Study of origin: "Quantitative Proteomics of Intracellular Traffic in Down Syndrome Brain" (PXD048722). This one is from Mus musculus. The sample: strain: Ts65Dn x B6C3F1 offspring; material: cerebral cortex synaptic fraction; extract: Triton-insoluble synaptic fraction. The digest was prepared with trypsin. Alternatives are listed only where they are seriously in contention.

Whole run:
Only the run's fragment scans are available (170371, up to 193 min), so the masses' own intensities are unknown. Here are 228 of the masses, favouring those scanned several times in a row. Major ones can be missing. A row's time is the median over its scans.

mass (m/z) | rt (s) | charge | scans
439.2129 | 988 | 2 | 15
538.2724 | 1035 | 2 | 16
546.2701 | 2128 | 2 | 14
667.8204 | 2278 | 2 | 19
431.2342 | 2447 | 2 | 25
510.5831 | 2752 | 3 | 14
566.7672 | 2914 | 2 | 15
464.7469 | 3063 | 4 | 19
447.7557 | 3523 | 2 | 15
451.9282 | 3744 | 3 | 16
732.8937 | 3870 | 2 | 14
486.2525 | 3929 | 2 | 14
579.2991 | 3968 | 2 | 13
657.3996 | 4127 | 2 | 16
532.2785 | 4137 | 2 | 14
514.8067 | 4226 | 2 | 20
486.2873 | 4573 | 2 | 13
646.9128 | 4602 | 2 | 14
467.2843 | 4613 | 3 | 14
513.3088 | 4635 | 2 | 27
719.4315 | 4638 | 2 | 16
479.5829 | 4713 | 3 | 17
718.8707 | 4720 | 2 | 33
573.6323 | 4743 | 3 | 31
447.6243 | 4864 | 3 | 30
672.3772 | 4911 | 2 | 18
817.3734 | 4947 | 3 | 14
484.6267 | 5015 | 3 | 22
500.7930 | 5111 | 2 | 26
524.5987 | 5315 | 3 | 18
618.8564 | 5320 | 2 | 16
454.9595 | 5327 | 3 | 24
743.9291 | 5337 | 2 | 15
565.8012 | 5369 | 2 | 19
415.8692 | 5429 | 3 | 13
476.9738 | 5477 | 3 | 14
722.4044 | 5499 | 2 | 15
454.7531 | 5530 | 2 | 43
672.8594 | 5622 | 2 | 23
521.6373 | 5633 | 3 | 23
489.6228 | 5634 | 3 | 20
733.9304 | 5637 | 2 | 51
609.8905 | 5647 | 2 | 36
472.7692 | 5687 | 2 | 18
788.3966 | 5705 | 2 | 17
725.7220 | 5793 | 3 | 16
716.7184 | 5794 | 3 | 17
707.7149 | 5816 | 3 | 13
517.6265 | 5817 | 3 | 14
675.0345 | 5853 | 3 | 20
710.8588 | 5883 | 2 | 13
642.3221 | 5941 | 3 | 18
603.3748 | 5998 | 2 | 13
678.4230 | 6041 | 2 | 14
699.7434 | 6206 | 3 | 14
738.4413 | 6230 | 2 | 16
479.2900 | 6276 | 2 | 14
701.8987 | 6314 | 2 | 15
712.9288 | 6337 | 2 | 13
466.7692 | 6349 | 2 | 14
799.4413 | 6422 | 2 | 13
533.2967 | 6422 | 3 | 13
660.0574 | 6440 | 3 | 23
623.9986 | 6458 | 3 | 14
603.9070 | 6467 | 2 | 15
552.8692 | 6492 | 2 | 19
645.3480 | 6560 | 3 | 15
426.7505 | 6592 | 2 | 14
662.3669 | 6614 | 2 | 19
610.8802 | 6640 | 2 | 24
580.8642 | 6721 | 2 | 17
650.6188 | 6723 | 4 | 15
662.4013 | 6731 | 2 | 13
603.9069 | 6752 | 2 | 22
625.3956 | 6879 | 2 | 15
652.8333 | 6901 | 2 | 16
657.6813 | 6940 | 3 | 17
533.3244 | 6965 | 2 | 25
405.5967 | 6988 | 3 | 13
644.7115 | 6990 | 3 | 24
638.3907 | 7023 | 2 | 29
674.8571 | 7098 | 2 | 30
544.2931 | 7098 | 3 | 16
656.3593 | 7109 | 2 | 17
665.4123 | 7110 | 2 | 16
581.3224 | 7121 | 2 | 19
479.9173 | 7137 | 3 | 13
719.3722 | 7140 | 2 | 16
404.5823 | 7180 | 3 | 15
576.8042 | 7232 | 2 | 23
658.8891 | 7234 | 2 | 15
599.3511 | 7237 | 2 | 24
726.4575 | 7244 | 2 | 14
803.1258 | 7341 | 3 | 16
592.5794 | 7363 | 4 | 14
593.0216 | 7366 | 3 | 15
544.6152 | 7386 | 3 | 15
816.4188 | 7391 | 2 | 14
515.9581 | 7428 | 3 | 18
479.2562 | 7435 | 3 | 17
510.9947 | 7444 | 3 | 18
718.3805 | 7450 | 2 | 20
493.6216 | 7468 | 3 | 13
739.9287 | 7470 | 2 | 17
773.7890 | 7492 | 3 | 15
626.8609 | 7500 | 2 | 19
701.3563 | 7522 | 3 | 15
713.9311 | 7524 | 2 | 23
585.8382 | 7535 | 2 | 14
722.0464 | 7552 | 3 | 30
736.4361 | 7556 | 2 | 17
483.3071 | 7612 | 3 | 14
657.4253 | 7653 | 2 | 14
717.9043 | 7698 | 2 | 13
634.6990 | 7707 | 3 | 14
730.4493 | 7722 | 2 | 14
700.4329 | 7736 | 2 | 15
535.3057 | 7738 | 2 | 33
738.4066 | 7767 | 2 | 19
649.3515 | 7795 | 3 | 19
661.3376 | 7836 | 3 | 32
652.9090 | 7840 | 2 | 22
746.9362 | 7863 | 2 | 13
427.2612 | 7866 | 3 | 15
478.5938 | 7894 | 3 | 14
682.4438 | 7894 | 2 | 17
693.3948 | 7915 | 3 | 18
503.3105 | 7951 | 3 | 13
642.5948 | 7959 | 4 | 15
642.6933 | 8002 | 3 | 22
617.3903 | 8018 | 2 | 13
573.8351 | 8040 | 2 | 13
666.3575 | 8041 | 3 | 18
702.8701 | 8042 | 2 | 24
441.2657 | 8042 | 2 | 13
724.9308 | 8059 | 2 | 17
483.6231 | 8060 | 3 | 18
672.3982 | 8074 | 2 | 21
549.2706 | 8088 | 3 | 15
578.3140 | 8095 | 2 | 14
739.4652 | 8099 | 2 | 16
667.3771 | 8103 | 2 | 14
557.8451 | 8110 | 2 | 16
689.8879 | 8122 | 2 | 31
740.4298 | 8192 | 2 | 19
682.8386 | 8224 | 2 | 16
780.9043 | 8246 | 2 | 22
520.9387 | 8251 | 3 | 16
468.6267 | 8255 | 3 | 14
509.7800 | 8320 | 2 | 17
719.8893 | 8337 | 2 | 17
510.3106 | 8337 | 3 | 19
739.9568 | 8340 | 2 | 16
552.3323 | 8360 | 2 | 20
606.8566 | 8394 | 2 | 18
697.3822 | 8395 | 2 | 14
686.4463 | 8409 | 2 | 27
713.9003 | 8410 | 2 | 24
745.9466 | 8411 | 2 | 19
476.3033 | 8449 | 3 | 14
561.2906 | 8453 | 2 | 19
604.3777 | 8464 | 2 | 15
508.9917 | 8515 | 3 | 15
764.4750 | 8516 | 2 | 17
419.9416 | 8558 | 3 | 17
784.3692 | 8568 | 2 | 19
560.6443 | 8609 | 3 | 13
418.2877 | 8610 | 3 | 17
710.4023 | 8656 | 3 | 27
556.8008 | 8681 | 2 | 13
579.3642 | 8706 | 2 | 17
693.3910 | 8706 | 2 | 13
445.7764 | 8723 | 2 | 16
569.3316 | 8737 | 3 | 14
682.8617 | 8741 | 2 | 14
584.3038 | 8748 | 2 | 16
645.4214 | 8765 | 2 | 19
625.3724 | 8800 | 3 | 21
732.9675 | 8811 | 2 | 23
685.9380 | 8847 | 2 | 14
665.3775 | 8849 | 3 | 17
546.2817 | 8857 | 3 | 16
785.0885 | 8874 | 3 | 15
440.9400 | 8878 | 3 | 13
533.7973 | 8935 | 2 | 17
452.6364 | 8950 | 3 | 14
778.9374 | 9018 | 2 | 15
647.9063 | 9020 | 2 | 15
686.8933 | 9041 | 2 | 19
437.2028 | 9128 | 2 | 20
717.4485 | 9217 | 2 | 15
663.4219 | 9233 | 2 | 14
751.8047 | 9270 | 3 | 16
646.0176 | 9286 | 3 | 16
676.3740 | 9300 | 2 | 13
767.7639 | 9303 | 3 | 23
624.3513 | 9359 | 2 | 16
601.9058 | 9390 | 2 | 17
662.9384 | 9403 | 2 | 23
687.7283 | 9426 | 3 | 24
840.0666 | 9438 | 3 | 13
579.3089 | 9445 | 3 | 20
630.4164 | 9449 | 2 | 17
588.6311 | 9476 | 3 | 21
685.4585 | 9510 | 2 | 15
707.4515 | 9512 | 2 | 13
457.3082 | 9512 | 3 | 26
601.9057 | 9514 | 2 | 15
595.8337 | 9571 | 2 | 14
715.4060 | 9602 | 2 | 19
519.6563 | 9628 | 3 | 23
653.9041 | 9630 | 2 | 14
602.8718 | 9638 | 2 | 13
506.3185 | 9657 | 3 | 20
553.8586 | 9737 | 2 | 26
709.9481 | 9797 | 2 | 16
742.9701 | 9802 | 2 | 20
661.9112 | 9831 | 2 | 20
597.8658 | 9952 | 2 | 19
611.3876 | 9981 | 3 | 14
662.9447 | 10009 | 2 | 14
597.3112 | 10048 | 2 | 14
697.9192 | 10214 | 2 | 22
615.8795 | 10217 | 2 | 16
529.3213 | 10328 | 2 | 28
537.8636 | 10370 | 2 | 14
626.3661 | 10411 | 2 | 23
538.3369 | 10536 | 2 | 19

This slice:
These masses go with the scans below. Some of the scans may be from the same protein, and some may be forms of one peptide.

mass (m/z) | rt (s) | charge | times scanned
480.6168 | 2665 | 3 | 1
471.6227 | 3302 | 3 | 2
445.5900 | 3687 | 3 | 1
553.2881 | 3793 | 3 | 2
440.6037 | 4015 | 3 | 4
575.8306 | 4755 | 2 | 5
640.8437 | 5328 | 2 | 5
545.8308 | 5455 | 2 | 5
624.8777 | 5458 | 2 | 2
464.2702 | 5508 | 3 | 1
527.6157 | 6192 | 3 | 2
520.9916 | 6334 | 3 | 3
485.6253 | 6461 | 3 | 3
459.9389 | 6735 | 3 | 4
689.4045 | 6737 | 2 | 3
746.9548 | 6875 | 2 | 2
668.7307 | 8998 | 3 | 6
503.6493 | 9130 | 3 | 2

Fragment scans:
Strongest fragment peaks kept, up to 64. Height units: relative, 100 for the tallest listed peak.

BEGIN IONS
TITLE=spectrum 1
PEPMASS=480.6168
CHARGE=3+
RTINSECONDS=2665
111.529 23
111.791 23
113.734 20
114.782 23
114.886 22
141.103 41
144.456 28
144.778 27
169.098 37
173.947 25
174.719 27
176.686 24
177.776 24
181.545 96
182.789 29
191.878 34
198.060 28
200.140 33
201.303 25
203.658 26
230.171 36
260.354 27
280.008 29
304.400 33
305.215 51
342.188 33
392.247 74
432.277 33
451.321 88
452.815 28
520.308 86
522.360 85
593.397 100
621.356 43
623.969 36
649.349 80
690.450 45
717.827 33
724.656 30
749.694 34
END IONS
Likeliest peptide: [+304.2071]-SQETPAAK[+304.2071]
Estimated confidence: 99%
Fragment matches: 451.321 is y1 +K[+304.2071] | 522.360 is y2 +A | 593.397 is y3 +A | 690.450 is y4 +P | 392.247 is b1 +[+304.2071]-S | 520.308 is b2 +Q | 649.349 is b3 +E | 621.356 is a3 | 305.215 is cleaved tag

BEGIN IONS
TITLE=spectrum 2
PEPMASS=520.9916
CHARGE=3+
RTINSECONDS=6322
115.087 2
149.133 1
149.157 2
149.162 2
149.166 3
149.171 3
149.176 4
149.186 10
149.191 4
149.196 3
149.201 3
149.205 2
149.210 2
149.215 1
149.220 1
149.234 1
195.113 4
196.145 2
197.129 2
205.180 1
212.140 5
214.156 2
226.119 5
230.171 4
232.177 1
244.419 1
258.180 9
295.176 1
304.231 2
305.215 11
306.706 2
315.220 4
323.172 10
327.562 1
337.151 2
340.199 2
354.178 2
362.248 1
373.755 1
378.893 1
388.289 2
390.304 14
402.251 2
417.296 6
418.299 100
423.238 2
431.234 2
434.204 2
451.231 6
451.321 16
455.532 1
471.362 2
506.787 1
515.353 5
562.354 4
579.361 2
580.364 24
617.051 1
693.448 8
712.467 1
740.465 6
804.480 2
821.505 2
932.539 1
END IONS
Likeliest peptide: [+304.2071]-LPPQQIEK[+304.2071]
Estimated confidence: 99%
Fragment matches: 451.321 is y1 +K[+304.2071] | 580.364 is y2 +E | 693.448 is y3 +I | 821.505 is y4 +Q | 418.299 is b1 +[+304.2071]-L | 515.353 is b2 +P | 740.465 is b4 +PQ | 562.354 is y2-18 | 804.480 is y4-17 | 402.251 is y4-18(2+) | 932.539 is y5-17 | 390.304 is a1 | 712.467 is a4 | 195.113 is int. PP | 226.119 is int. PQ | 323.172 is int. PPQ | 354.178 is int. PQQ | 451.231 is int. PPQQ | 305.215 is cleaved tag

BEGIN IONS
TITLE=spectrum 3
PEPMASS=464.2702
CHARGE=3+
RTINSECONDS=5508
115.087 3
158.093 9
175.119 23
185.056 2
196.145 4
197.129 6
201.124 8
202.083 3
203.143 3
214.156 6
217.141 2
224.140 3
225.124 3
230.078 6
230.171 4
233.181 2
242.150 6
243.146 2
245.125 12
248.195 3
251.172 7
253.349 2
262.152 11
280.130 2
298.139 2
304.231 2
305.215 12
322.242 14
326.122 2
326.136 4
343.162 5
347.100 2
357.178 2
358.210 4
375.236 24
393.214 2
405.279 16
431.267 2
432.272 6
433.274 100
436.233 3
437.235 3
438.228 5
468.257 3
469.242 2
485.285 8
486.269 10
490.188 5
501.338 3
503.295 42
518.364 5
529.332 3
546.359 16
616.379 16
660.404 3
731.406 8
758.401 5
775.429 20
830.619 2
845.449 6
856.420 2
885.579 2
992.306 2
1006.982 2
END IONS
Likeliest peptide: [+304.2071]-QINDIQLSR
Estimated confidence: 99%
Fragment matches: 175.119 is y1 +R | 262.152 is y2 +S | 375.236 is y3 +L | 503.295 is y4 +Q | 616.379 is y5 +I | 731.406 is y6 +D | 845.449 is y7 +N | 433.274 is b1 +[+304.2071]-Q | 546.359 is b2 +I | 660.404 is b3 +N | 775.429 is b4 +D | 158.093 is y1-17 | 245.125 is y2-17 | 358.210 is y3-17 | 485.285 is y4-18 | 486.269 is y4-17 | 243.146 is y4-18(2+) | 529.332 is b2-17 | 758.401 is b4-17 | 405.279 is a1 | 518.364 is a2 | 201.124 is int. LS | 202.083 is int. ND-28 | 214.156 is int. IQ-28 | 230.078 is int. ND | 242.150 is int. IQ | 343.162 is int. IND | 357.178 is int. DIQ | 305.215 is cleaved tag

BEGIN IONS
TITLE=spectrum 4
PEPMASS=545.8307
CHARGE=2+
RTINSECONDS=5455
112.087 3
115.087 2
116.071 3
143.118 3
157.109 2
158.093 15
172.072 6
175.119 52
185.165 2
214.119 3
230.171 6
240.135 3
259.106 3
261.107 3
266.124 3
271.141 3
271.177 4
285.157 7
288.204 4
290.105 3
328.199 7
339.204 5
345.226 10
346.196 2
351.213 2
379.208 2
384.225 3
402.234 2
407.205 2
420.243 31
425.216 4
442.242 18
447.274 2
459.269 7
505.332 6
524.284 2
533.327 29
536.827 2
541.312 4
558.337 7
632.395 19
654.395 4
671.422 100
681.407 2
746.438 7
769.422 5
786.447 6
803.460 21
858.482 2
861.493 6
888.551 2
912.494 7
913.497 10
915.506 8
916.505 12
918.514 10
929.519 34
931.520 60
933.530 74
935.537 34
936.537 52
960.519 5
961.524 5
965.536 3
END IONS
Likeliest peptide: [+304.2071]-DIVNGLR
Estimated confidence: 99%
Fragment matches: 175.119 is y1 +R | 288.204 is y2 +L | 345.226 is y3 +G | 459.269 is y4 +N | 558.337 is y5 +V | 671.422 is y6 +I | 420.243 is b1 +[+304.2071]-D | 533.327 is b2 +I | 632.395 is b3 +V | 746.438 is b4 +N | 803.460 is b5 +G | 157.109 is y1-18 | 158.093 is y1-17 | 271.177 is y2-17 | 328.199 is y3-17 | 442.242 is y4-17 | 541.312 is y5-17 | 654.395 is y6-17 | 505.332 is a2 | 536.827 is parent-18(2+) | 172.072 is int. NG | 214.119 is int. VN | 271.141 is int. VNG | 285.157 is int. NGL | 384.225 is int. IVNG | 112.087 is imm R-17

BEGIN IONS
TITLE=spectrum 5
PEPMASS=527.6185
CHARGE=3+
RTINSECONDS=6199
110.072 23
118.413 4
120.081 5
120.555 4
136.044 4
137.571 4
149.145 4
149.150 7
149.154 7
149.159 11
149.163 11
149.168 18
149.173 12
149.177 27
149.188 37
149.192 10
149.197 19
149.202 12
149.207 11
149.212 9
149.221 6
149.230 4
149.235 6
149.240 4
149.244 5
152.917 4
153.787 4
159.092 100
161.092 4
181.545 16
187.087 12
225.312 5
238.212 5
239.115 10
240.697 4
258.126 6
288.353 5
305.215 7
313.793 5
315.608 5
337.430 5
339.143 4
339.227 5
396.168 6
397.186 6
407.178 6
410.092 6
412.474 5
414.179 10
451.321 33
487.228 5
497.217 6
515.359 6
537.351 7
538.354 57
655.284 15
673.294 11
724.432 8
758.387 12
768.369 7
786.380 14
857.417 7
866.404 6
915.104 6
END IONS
Likeliest peptide: EFHTTGLAWSK[+304.2071]
Estimated confidence: 99%
Fragment matches: 451.321 is y1 +K[+304.2071] | 538.354 is y2 +S | 724.432 is y3 +W | 414.179 is b3 +EFH | 673.294 is b6 +TTG | 786.380 is b7 +L | 857.417 is b8 +A | 396.168 is b3-18 | 497.217 is b4-18 | 655.284 is b6-18 | 768.369 is b7-18 | 758.387 is a7 | 239.115 is int. HT | 258.126 is int. AW | 397.186 is int. HTTG | 487.228 is int. FHTT | 110.072 is imm H | 120.081 is imm F | 159.092 is imm W | 305.215 is cleaved tag

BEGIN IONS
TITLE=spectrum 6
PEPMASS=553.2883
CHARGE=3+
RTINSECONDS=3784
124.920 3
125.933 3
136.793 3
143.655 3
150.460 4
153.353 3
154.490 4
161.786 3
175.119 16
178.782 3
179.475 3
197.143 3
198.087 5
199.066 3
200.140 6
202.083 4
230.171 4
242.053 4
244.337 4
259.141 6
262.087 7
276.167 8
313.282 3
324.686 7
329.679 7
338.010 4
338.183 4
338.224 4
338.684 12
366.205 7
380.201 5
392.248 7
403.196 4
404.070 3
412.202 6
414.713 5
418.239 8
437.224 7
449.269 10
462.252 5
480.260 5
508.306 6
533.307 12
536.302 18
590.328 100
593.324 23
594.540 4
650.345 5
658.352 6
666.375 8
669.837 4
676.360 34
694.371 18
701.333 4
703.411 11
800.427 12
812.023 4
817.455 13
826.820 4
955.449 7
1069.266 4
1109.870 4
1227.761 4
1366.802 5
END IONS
Likeliest peptide: [+304.2071]-SGSGTM[+15.9949]NLGGSLTR
Estimated confidence: 99%
Fragment matches: 175.119 is y1 +R | 276.167 is y2 +T | 533.307 is y5 +GSL | 590.328 is y6 +G | 703.411 is y7 +L | 817.455 is y8 +N | 392.248 is b1 +[+304.2071]-S | 449.269 is b2 +G | 536.302 is b3 +S | 593.324 is b4 +G | 694.371 is b5 +T | 955.449 is b7 +M[+15.9949]N | 259.141 is y2-17 | 800.427 is y8-17 | 676.360 is b5-18 | 508.306 is a3 | 666.375 is a5 | 202.083 is int. GSG | 262.087 is int. M[+15.9949]N

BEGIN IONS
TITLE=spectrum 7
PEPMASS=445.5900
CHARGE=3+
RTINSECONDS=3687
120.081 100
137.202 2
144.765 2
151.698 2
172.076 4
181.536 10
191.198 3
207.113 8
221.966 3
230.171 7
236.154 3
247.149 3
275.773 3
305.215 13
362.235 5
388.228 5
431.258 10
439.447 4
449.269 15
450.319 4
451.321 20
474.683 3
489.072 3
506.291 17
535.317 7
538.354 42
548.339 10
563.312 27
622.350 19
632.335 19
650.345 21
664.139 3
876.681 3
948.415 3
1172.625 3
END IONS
Likeliest peptide: [+304.2071]-GSGGSFSK[+304.2071]
Estimated confidence: 99%
Fragment matches: 451.321 is y1 +K[+304.2071] | 538.354 is y2 +S | 362.235 is b1 +[+304.2071]-G | 449.269 is b2 +S | 506.291 is b3 +G | 563.312 is b4 +G | 650.345 is b5 +S | 431.258 is b2-18 | 632.335 is b5-18 | 535.317 is a4 | 622.350 is a5 | 120.081 is imm F | 305.215 is cleaved tag

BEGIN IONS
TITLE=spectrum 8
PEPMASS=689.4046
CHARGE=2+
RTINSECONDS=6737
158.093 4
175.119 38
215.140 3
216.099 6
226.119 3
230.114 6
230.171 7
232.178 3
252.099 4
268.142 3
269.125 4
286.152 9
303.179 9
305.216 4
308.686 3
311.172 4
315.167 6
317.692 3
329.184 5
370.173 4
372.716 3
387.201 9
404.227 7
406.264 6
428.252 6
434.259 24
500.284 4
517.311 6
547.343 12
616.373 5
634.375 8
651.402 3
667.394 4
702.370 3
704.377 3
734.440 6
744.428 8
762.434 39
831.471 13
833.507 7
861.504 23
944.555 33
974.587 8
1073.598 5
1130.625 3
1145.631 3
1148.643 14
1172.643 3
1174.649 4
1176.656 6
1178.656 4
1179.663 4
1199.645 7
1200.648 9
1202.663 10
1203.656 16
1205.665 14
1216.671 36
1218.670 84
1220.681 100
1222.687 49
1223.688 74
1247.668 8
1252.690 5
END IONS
Likeliest peptide: [+304.2071]-ELSQVLTQR
Estimated confidence: 99%
Fragment matches: 175.119 is y1 +R | 303.179 is y2 +Q | 404.227 is y3 +T | 517.311 is y4 +L | 831.471 is y7 +SQV | 944.555 is y8 +L | 434.259 is b1 +[+304.2071]-E | 547.343 is b2 +L | 634.375 is b3 +S | 762.434 is b4 +Q | 861.504 is b5 +V | 974.587 is b6 +L | 158.093 is y1-17 | 286.152 is y2-17 | 387.201 is y3-17 | 500.284 is y4-17 | 406.264 is a1 | 734.440 is a4 | 833.507 is a5 | 311.172 is int. LSQ-18 | 315.167 is int. SQV | 329.184 is int. LSQ | 428.252 is int. LSQV | 305.216 is cleaved tag

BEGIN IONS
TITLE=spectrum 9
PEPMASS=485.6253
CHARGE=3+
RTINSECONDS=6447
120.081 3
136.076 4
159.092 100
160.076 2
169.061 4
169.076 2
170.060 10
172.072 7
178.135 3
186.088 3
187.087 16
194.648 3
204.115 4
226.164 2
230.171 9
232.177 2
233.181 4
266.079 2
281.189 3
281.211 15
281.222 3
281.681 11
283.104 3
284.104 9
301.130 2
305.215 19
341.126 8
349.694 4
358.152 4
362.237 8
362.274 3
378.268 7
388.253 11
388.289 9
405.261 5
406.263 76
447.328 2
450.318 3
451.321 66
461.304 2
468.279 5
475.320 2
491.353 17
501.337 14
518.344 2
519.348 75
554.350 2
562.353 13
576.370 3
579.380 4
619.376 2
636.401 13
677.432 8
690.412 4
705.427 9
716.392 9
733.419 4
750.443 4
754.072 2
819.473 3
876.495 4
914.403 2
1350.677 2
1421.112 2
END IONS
Likeliest peptide: [+304.2071]-TLWNGQK[+304.2071]
Estimated confidence: 99%
Fragment matches: 451.321 is y1 +K[+304.2071] | 226.164 is y1(2+) | 579.380 is y2 +Q | 636.401 is y3 +G | 750.443 is y4 +N | 406.263 is b1 +[+304.2071]-T | 519.348 is b2 +L | 705.427 is b3 +W | 819.473 is b4 +N | 876.495 is b5 +G | 562.353 is y2-17 | 281.681 is y2-17(2+) | 619.376 is y3-17 | 733.419 is y4-17 | 501.337 is b2-18 | 378.268 is a1 | 491.353 is a2 | 677.432 is a3 | 172.072 is int. NG | 186.088 is int. GQ | 301.130 is int. WN | 358.152 is int. WNG | 159.092 is imm W | 305.215 is cleaved tag

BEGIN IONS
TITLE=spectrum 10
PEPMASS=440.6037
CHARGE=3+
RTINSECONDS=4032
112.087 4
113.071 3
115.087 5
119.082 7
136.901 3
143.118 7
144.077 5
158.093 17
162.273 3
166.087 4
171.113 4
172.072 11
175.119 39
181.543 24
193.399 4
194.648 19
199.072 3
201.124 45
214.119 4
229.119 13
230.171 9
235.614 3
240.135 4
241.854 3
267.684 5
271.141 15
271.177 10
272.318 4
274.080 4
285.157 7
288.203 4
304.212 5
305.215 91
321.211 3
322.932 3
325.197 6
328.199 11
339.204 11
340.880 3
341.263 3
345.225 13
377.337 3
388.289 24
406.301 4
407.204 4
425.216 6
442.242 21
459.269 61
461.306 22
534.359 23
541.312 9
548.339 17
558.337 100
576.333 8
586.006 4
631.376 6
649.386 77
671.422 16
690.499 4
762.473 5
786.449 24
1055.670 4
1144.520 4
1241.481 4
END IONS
Relative to scan 4, this peptide measures about 229.14 Da heavier. Shared peaks include that scan's y1, y2, y3, y4, y5 and y6. Shifted by that mass: scan 4's b1 to 649.386 (b3 here), b2 to 762.473 (b4 here).
Likeliest peptide: TK[+304.2071]DIVNGLR
Estimated confidence: 99%
Fragment matches: 175.119 is y1 +R | 288.203 is y2 +L | 345.225 is y3 +G | 459.269 is y4 +N | 558.337 is y5 +V | 671.422 is y6 +I | 786.449 is y7 +D | 534.359 is b2 +TK[+304.2071] | 267.684 is b2(2+) | 649.386 is b3 +D | 325.197 is b3(2+) | 762.473 is b4 +I | 158.093 is y1-17 | 271.177 is y2-17 | 328.199 is y3-17 | 442.242 is y4-17 | 541.312 is y5-17 | 631.376 is b3-18 | 143.118 is int. GL-28 | 144.077 is int. NG-28 | 171.113 is int. GL | 172.072 is int. NG | 201.124 is int. DI-28 | 214.119 is int. VN | 229.119 is int. DI | 271.141 is int. VNG | 285.157 is int. NGL | 548.339 is int. K[+304.2071]D | 112.087 is imm R-17 | 305.215 is cleaved tag

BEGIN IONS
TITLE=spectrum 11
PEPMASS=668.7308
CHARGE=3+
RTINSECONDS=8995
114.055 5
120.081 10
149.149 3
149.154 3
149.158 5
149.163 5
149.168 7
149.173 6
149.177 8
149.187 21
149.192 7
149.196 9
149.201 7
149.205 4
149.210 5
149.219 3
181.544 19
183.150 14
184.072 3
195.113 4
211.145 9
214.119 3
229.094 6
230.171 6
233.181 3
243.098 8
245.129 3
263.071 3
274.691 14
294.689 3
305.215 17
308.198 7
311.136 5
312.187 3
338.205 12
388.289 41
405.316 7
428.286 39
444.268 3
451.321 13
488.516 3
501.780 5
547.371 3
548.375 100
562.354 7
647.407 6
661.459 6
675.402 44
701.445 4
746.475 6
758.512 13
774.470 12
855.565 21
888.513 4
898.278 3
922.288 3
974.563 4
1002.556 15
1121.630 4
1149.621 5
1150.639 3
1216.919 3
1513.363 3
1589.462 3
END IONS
Likeliest peptide: [+42.0106]-AEK[+304.2071]VNNFPPLPK[+304.2071]
Estimated confidence: 99%
Fragment matches: 451.321 is y1 +K[+304.2071] | 548.375 is y2 +P | 274.691 is y2(2+) | 661.459 is y3 +L | 758.512 is y4 +P | 855.565 is y5 +P | 428.286 is y5(2+) | 114.055 is b1 +[+42.0106]-A | 243.098 is b2 +E | 675.402 is b3 +K[+304.2071] | 338.205 is b3(2+) | 774.470 is b4 +V | 888.513 is b5 +N | 1002.556 is b6 +N | 501.780 is b6(2+) | 1149.621 is b7 +F | 647.407 is a3 | 746.475 is a4 | 974.563 is a6 | 1121.630 is a7 | 183.150 is int. PL-28 | 195.113 is int. PP | 211.145 is int. PL | 214.119 is int. VN | 229.094 is int. NN | 245.129 is int. FP | 308.198 is int. PPL | 562.354 is int. EK[+304.2071] | 120.081 is imm F | 305.215 is cleaved tag

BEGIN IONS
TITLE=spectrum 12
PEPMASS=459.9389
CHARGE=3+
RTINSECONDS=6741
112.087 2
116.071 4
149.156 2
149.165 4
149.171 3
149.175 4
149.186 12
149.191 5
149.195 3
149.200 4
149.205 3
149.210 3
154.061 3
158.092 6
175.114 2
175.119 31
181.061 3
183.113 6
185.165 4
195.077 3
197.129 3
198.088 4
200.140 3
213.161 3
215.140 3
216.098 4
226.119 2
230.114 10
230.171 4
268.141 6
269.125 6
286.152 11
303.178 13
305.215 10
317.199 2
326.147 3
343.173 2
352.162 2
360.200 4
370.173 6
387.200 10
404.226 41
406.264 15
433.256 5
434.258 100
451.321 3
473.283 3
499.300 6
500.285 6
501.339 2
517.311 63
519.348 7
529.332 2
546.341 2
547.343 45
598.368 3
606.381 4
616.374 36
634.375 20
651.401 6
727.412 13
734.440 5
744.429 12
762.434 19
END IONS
Same neutral mass as scan 8, in a different charge state and at about the same time. Recurring here: that scan's b1, b2, b3, b4, y1, y2, y3 and y4.
Likeliest peptide: [+304.2071]-ELSQVLTQR
Estimated confidence: 99%
Fragment matches: 175.119 is y1 +R | 303.178 is y2 +Q | 404.226 is y3 +T | 517.311 is y4 +L | 616.374 is y5 +V | 434.258 is b1 +[+304.2071]-E | 547.343 is b2 +L | 634.375 is b3 +S | 762.434 is b4 +Q | 158.092 is y1-17 | 286.152 is y2-17 | 387.200 is y3-17 | 499.300 is y4-18 | 500.285 is y4-17 | 598.368 is y5-18 | 727.412 is y6-17 | 529.332 is b2-18 | 406.264 is a1 | 519.348 is a2 | 606.381 is a3 | 734.440 is a4 | 185.165 is int. VL-28 | 197.129 is int. LT-18 | 198.088 is int. SQ-18 | 213.161 is int. VL | 215.140 is int. LT | 216.098 is int. SQ | 230.114 is int. TQ | 112.087 is imm R-17 | 305.215 is cleaved tag

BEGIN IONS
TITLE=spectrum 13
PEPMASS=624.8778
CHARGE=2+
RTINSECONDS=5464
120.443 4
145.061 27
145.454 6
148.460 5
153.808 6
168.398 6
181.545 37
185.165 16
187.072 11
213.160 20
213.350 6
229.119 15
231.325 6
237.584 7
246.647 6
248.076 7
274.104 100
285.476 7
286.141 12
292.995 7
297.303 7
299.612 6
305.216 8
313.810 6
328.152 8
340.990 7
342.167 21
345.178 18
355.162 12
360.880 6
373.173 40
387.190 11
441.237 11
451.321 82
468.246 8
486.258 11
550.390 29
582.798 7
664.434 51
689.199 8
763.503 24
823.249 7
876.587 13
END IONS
Likeliest peptide: SGEVLVNVK[+304.2071]
Estimated confidence: 99%
Fragment matches: 451.321 is y1 +K[+304.2071] | 550.390 is y2 +V | 664.434 is y3 +N | 763.503 is y4 +V | 876.587 is y5 +L | 145.061 is b2 +SG | 274.104 is b3 +E | 373.173 is b4 +V | 486.258 is b5 +L | 355.162 is b4-18 | 468.246 is b5-18 | 345.178 is a4 | 185.165 is int. VL-28 | 187.072 is int. GE | 213.160 is int. VL | 229.119 is int. EV | 286.141 is int. GEV | 305.216 is cleaved tag

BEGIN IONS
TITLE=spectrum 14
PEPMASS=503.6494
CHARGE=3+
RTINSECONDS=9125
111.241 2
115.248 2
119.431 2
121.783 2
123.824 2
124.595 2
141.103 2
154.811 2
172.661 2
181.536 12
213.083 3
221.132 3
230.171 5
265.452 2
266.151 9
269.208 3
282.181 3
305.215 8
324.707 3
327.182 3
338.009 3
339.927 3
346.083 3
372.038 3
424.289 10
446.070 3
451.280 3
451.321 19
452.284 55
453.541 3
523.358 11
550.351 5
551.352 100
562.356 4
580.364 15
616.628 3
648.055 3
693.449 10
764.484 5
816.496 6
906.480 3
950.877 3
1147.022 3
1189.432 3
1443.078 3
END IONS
Likeliest peptide: [+304.2071]-FVPPALEK[+304.2071]
Estimated confidence: 99%
Fragment matches: 451.321 is y1 +K[+304.2071] | 580.364 is y2 +E | 693.449 is y3 +L | 764.484 is y4 +A | 452.284 is b1 +[+304.2071]-F | 551.352 is b2 +V | 816.496 is b5 +PPA | 562.356 is y2-18 | 424.289 is a1 | 523.358 is a2 | 266.151 is int. PPA | 282.181 is int. PAL | 305.215 is cleaved tag

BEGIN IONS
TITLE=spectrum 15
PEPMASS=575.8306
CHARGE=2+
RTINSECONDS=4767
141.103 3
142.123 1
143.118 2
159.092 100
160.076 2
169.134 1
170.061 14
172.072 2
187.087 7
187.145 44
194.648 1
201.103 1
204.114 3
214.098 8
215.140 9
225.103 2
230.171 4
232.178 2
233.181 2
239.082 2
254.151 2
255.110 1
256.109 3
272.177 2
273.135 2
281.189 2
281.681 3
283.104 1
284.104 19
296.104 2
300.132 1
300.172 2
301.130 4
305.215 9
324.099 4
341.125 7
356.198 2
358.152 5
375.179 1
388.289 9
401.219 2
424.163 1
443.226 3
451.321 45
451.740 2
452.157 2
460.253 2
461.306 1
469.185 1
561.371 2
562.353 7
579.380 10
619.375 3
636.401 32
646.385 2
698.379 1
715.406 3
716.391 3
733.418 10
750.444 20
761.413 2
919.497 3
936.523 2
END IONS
Relative to scan 9, the neutral mass is about 304.21 Da lighter. The peaks in common include scan 9's y1, y2, y3 and y4. Moved by the same mass: scan 9's b2 to 215.140, b3 to 401.219.
Likeliest peptide: TLWNGQK[+304.2071]
Estimated confidence: 98%
Fragment matches: 451.321 is y1 +K[+304.2071] | 579.380 is y2 +Q | 636.401 is y3 +G | 750.444 is y4 +N | 936.523 is y5 +W | 215.140 is b2 +TL | 401.219 is b3 +W | 561.371 is y2-18 | 562.353 is y2-17 | 619.375 is y3-17 | 733.418 is y4-17 | 919.497 is y5-17 | 460.253 is y5-17(2+) | 187.145 is a2 | 172.072 is int. NG | 272.177 is int. LW-28 | 273.135 is int. WN-28 | 300.132 is int. NGQ | 300.172 is int. LW | 301.130 is int. WN | 358.152 is int. WNG | 159.092 is imm W | 305.215 is cleaved tag

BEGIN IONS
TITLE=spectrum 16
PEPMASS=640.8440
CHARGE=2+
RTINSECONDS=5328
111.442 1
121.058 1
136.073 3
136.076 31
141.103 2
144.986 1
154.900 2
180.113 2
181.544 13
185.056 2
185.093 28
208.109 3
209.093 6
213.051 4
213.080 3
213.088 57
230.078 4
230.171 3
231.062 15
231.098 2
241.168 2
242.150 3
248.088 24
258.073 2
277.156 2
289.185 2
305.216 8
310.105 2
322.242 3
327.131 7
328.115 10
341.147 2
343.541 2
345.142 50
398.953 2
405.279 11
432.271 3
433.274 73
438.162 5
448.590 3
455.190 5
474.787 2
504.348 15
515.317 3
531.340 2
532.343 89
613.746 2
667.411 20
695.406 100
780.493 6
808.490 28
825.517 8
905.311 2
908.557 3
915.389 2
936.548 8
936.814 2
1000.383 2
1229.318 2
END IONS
Likeliest peptide: [+304.2071]-QVYIQPDN
Estimated confidence: 99%
Fragment matches: 248.088 is y2 +DN | 345.142 is y3 +P | 433.274 is b1 +[+304.2071]-Q | 532.343 is b2 +V | 695.406 is b3 +Y | 808.490 is b4 +I | 936.548 is b5 +Q | 230.078 is y2-18 | 231.062 is y2-17 | 327.131 is y3-18 | 328.115 is y3-17 | 455.190 is y4-18 | 515.317 is b2-17 | 405.279 is a1 | 504.348 is a2 | 667.411 is a3 | 780.493 is a4 | 908.557 is a5 | 185.093 is int. PD-28 | 213.088 is int. PD | 242.150 is int. IQ | 277.156 is int. YI | 341.147 is int. QPD | 136.076 is imm Y | 305.216 is cleaved tag

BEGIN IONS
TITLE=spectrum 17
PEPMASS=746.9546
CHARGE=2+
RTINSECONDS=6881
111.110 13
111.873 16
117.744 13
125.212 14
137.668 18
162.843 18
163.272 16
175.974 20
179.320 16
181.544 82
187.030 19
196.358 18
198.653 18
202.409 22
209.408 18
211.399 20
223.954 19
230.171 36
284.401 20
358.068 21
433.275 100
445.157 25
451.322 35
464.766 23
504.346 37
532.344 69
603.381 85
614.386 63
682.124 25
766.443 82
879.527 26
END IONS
Likeliest peptide: [+304.2071]-QVAYIYK[+304.2071]
Estimated confidence: 99%
Fragment matches: 451.322 is y1 +K[+304.2071] | 614.386 is y2 +Y | 433.275 is b1 +[+304.2071]-Q | 532.344 is b2 +V | 603.381 is b3 +A | 766.443 is b4 +Y | 879.527 is b5 +I | 504.346 is a2

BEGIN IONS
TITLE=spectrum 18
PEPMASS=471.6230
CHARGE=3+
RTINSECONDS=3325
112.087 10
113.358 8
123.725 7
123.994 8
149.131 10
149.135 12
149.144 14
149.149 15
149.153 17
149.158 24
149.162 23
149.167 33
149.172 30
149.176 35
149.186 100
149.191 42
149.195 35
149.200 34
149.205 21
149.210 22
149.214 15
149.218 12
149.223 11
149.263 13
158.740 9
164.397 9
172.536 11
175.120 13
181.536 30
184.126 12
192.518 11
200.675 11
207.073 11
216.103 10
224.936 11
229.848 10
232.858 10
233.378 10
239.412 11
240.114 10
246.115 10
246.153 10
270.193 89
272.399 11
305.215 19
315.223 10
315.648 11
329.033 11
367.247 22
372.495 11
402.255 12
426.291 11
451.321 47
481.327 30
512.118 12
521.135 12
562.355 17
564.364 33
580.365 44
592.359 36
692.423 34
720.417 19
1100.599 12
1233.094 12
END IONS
Against scan 2, this peptide measures about 148.11 Da lighter. The peaks in common include that scan's y1 and y2. Moved by the same mass: scan 2's b1 to 270.193 (b2 here), b2 to 367.247 (b3 here), b4 to 592.359 (b5 here).
Likeliest peptide: RLPPQQIEK[+304.2071]
Estimated confidence: 99%
Fragment matches: 451.321 is y1 +K[+304.2071] | 580.365 is y2 +E | 270.193 is b2 +RL | 367.247 is b3 +P | 184.126 is b3(2+) | 592.359 is b5 +PQ | 720.417 is b6 +Q | 562.355 is y2-18 | 402.255 is y4-18(2+) | 175.120 is b3-18(2+) | 564.364 is a5 | 692.423 is a6 | 112.087 is imm R-17 | 305.215 is cleaved tag

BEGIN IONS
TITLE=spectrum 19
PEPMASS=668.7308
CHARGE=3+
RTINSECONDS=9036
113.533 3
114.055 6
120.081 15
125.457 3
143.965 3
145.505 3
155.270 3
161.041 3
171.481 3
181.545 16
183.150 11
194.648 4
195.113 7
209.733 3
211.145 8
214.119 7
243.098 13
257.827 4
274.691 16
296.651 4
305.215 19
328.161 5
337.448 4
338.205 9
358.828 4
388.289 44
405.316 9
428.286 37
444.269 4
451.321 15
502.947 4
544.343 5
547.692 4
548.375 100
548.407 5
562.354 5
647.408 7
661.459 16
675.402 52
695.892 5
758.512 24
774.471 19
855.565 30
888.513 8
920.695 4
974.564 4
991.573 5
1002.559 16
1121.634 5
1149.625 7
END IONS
The same precursor as scan 11. Recurring here: that scan's b7, y1, y2, y2(2+), y3, y4, y5 and y5(2+).
Likeliest peptide: [+42.0106]-AEK[+304.2071]VNNFPPLPK[+304.2071]
Estimated confidence: 99%
Fragment matches: 451.321 is y1 +K[+304.2071] | 548.375 is y2 +P | 274.691 is y2(2+) | 661.459 is y3 +L | 758.512 is y4 +P | 855.565 is y5 +P | 428.286 is y5(2+) | 114.055 is b1 +[+42.0106]-A | 243.098 is b2 +E | 675.402 is b3 +K[+304.2071] | 338.205 is b3(2+) | 774.471 is b4 +V | 888.513 is b5 +N | 1002.559 is b6 +N | 1149.625 is b7 +F | 647.408 is a3 | 974.564 is a6 | 1121.634 is a7 | 183.150 is int. PL-28 | 195.113 is int. PP | 211.145 is int. PL | 214.119 is int. VN | 328.161 is int. VNN | 544.343 is int. EK[+304.2071]-18 | 562.354 is int. EK[+304.2071] | 120.081 is imm F | 305.215 is cleaved tag

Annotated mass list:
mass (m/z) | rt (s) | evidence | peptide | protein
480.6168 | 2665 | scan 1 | [+304.2071]-SQETPAAK[+304.2071] | Snrpa
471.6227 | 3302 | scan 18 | RLPPQQIEK[+304.2071] | Capzb
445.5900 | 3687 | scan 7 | [+304.2071]-GSGGSFSK[+304.2071] | Scamp5
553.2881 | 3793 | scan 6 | [+304.2071]-SGSGTM[+15.9949]NLGGSLTR | Capzb
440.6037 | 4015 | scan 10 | TK[+304.2071]DIVNGLR | Capzb
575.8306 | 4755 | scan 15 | TLWNGQK[+304.2071] | Cap1
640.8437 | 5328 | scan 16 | [+304.2071]-QVYIQPDN | Capzb
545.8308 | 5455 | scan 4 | [+304.2071]-DIVNGLR | Capzb
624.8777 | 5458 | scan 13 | SGEVLVNVK[+304.2071] | Eif3i
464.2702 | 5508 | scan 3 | [+304.2071]-QINDIQLSR | Eif3i
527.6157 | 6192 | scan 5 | EFHTTGLAWSK[+304.2071] | Cap1
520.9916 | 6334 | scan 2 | [+304.2071]-LPPQQIEK[+304.2071] | Capzb
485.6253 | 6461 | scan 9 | [+304.2071]-TLWNGQK[+304.2071] | Cap1
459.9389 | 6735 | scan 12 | [+304.2071]-ELSQVLTQR | Capzb
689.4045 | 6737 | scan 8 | [+304.2071]-ELSQVLTQR | Capzb
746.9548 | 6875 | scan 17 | [+304.2071]-QVAYIYK[+304.2071] | Cap1
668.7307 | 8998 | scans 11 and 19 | [+42.0106]-AEK[+304.2071]VNNFPPLPK[+304.2071] | Scamp5
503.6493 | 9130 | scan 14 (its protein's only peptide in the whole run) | [+304.2071]-FVPPALEK[+304.2071] | Naxe (rests on one peptide)

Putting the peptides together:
- Scans 2, 4, 6, 8, 10, 12, 16 and 18: 7 peptides of F-actin-capping protein subunit beta (Capzb, P47757). These scans cover residues 15-23, 182-195, 236-244 and 261-277 of its 277 residues.
- Scans 3 and 13: 2 peptides of Eukaryotic translation initiation factor 3 subunit I (Eif3i, Q9QZD9). These scans cover residues 177-185 and 190-198 of its 325 residues.
- Scans 5, 9, 15 and 17: 3 peptides of Adenylyl cyclase-associated protein 1 (Cap1, P40124). These scans cover residues 198-208, 348-354 and 458-464 of its 474 residues.
- Scans 7, 11 and 19: 2 peptides of Secretory carrier-associated membrane protein 5 (Scamp5, Q9JKD3). These scans cover residues 2-13 and 178-185 of its 235 residues.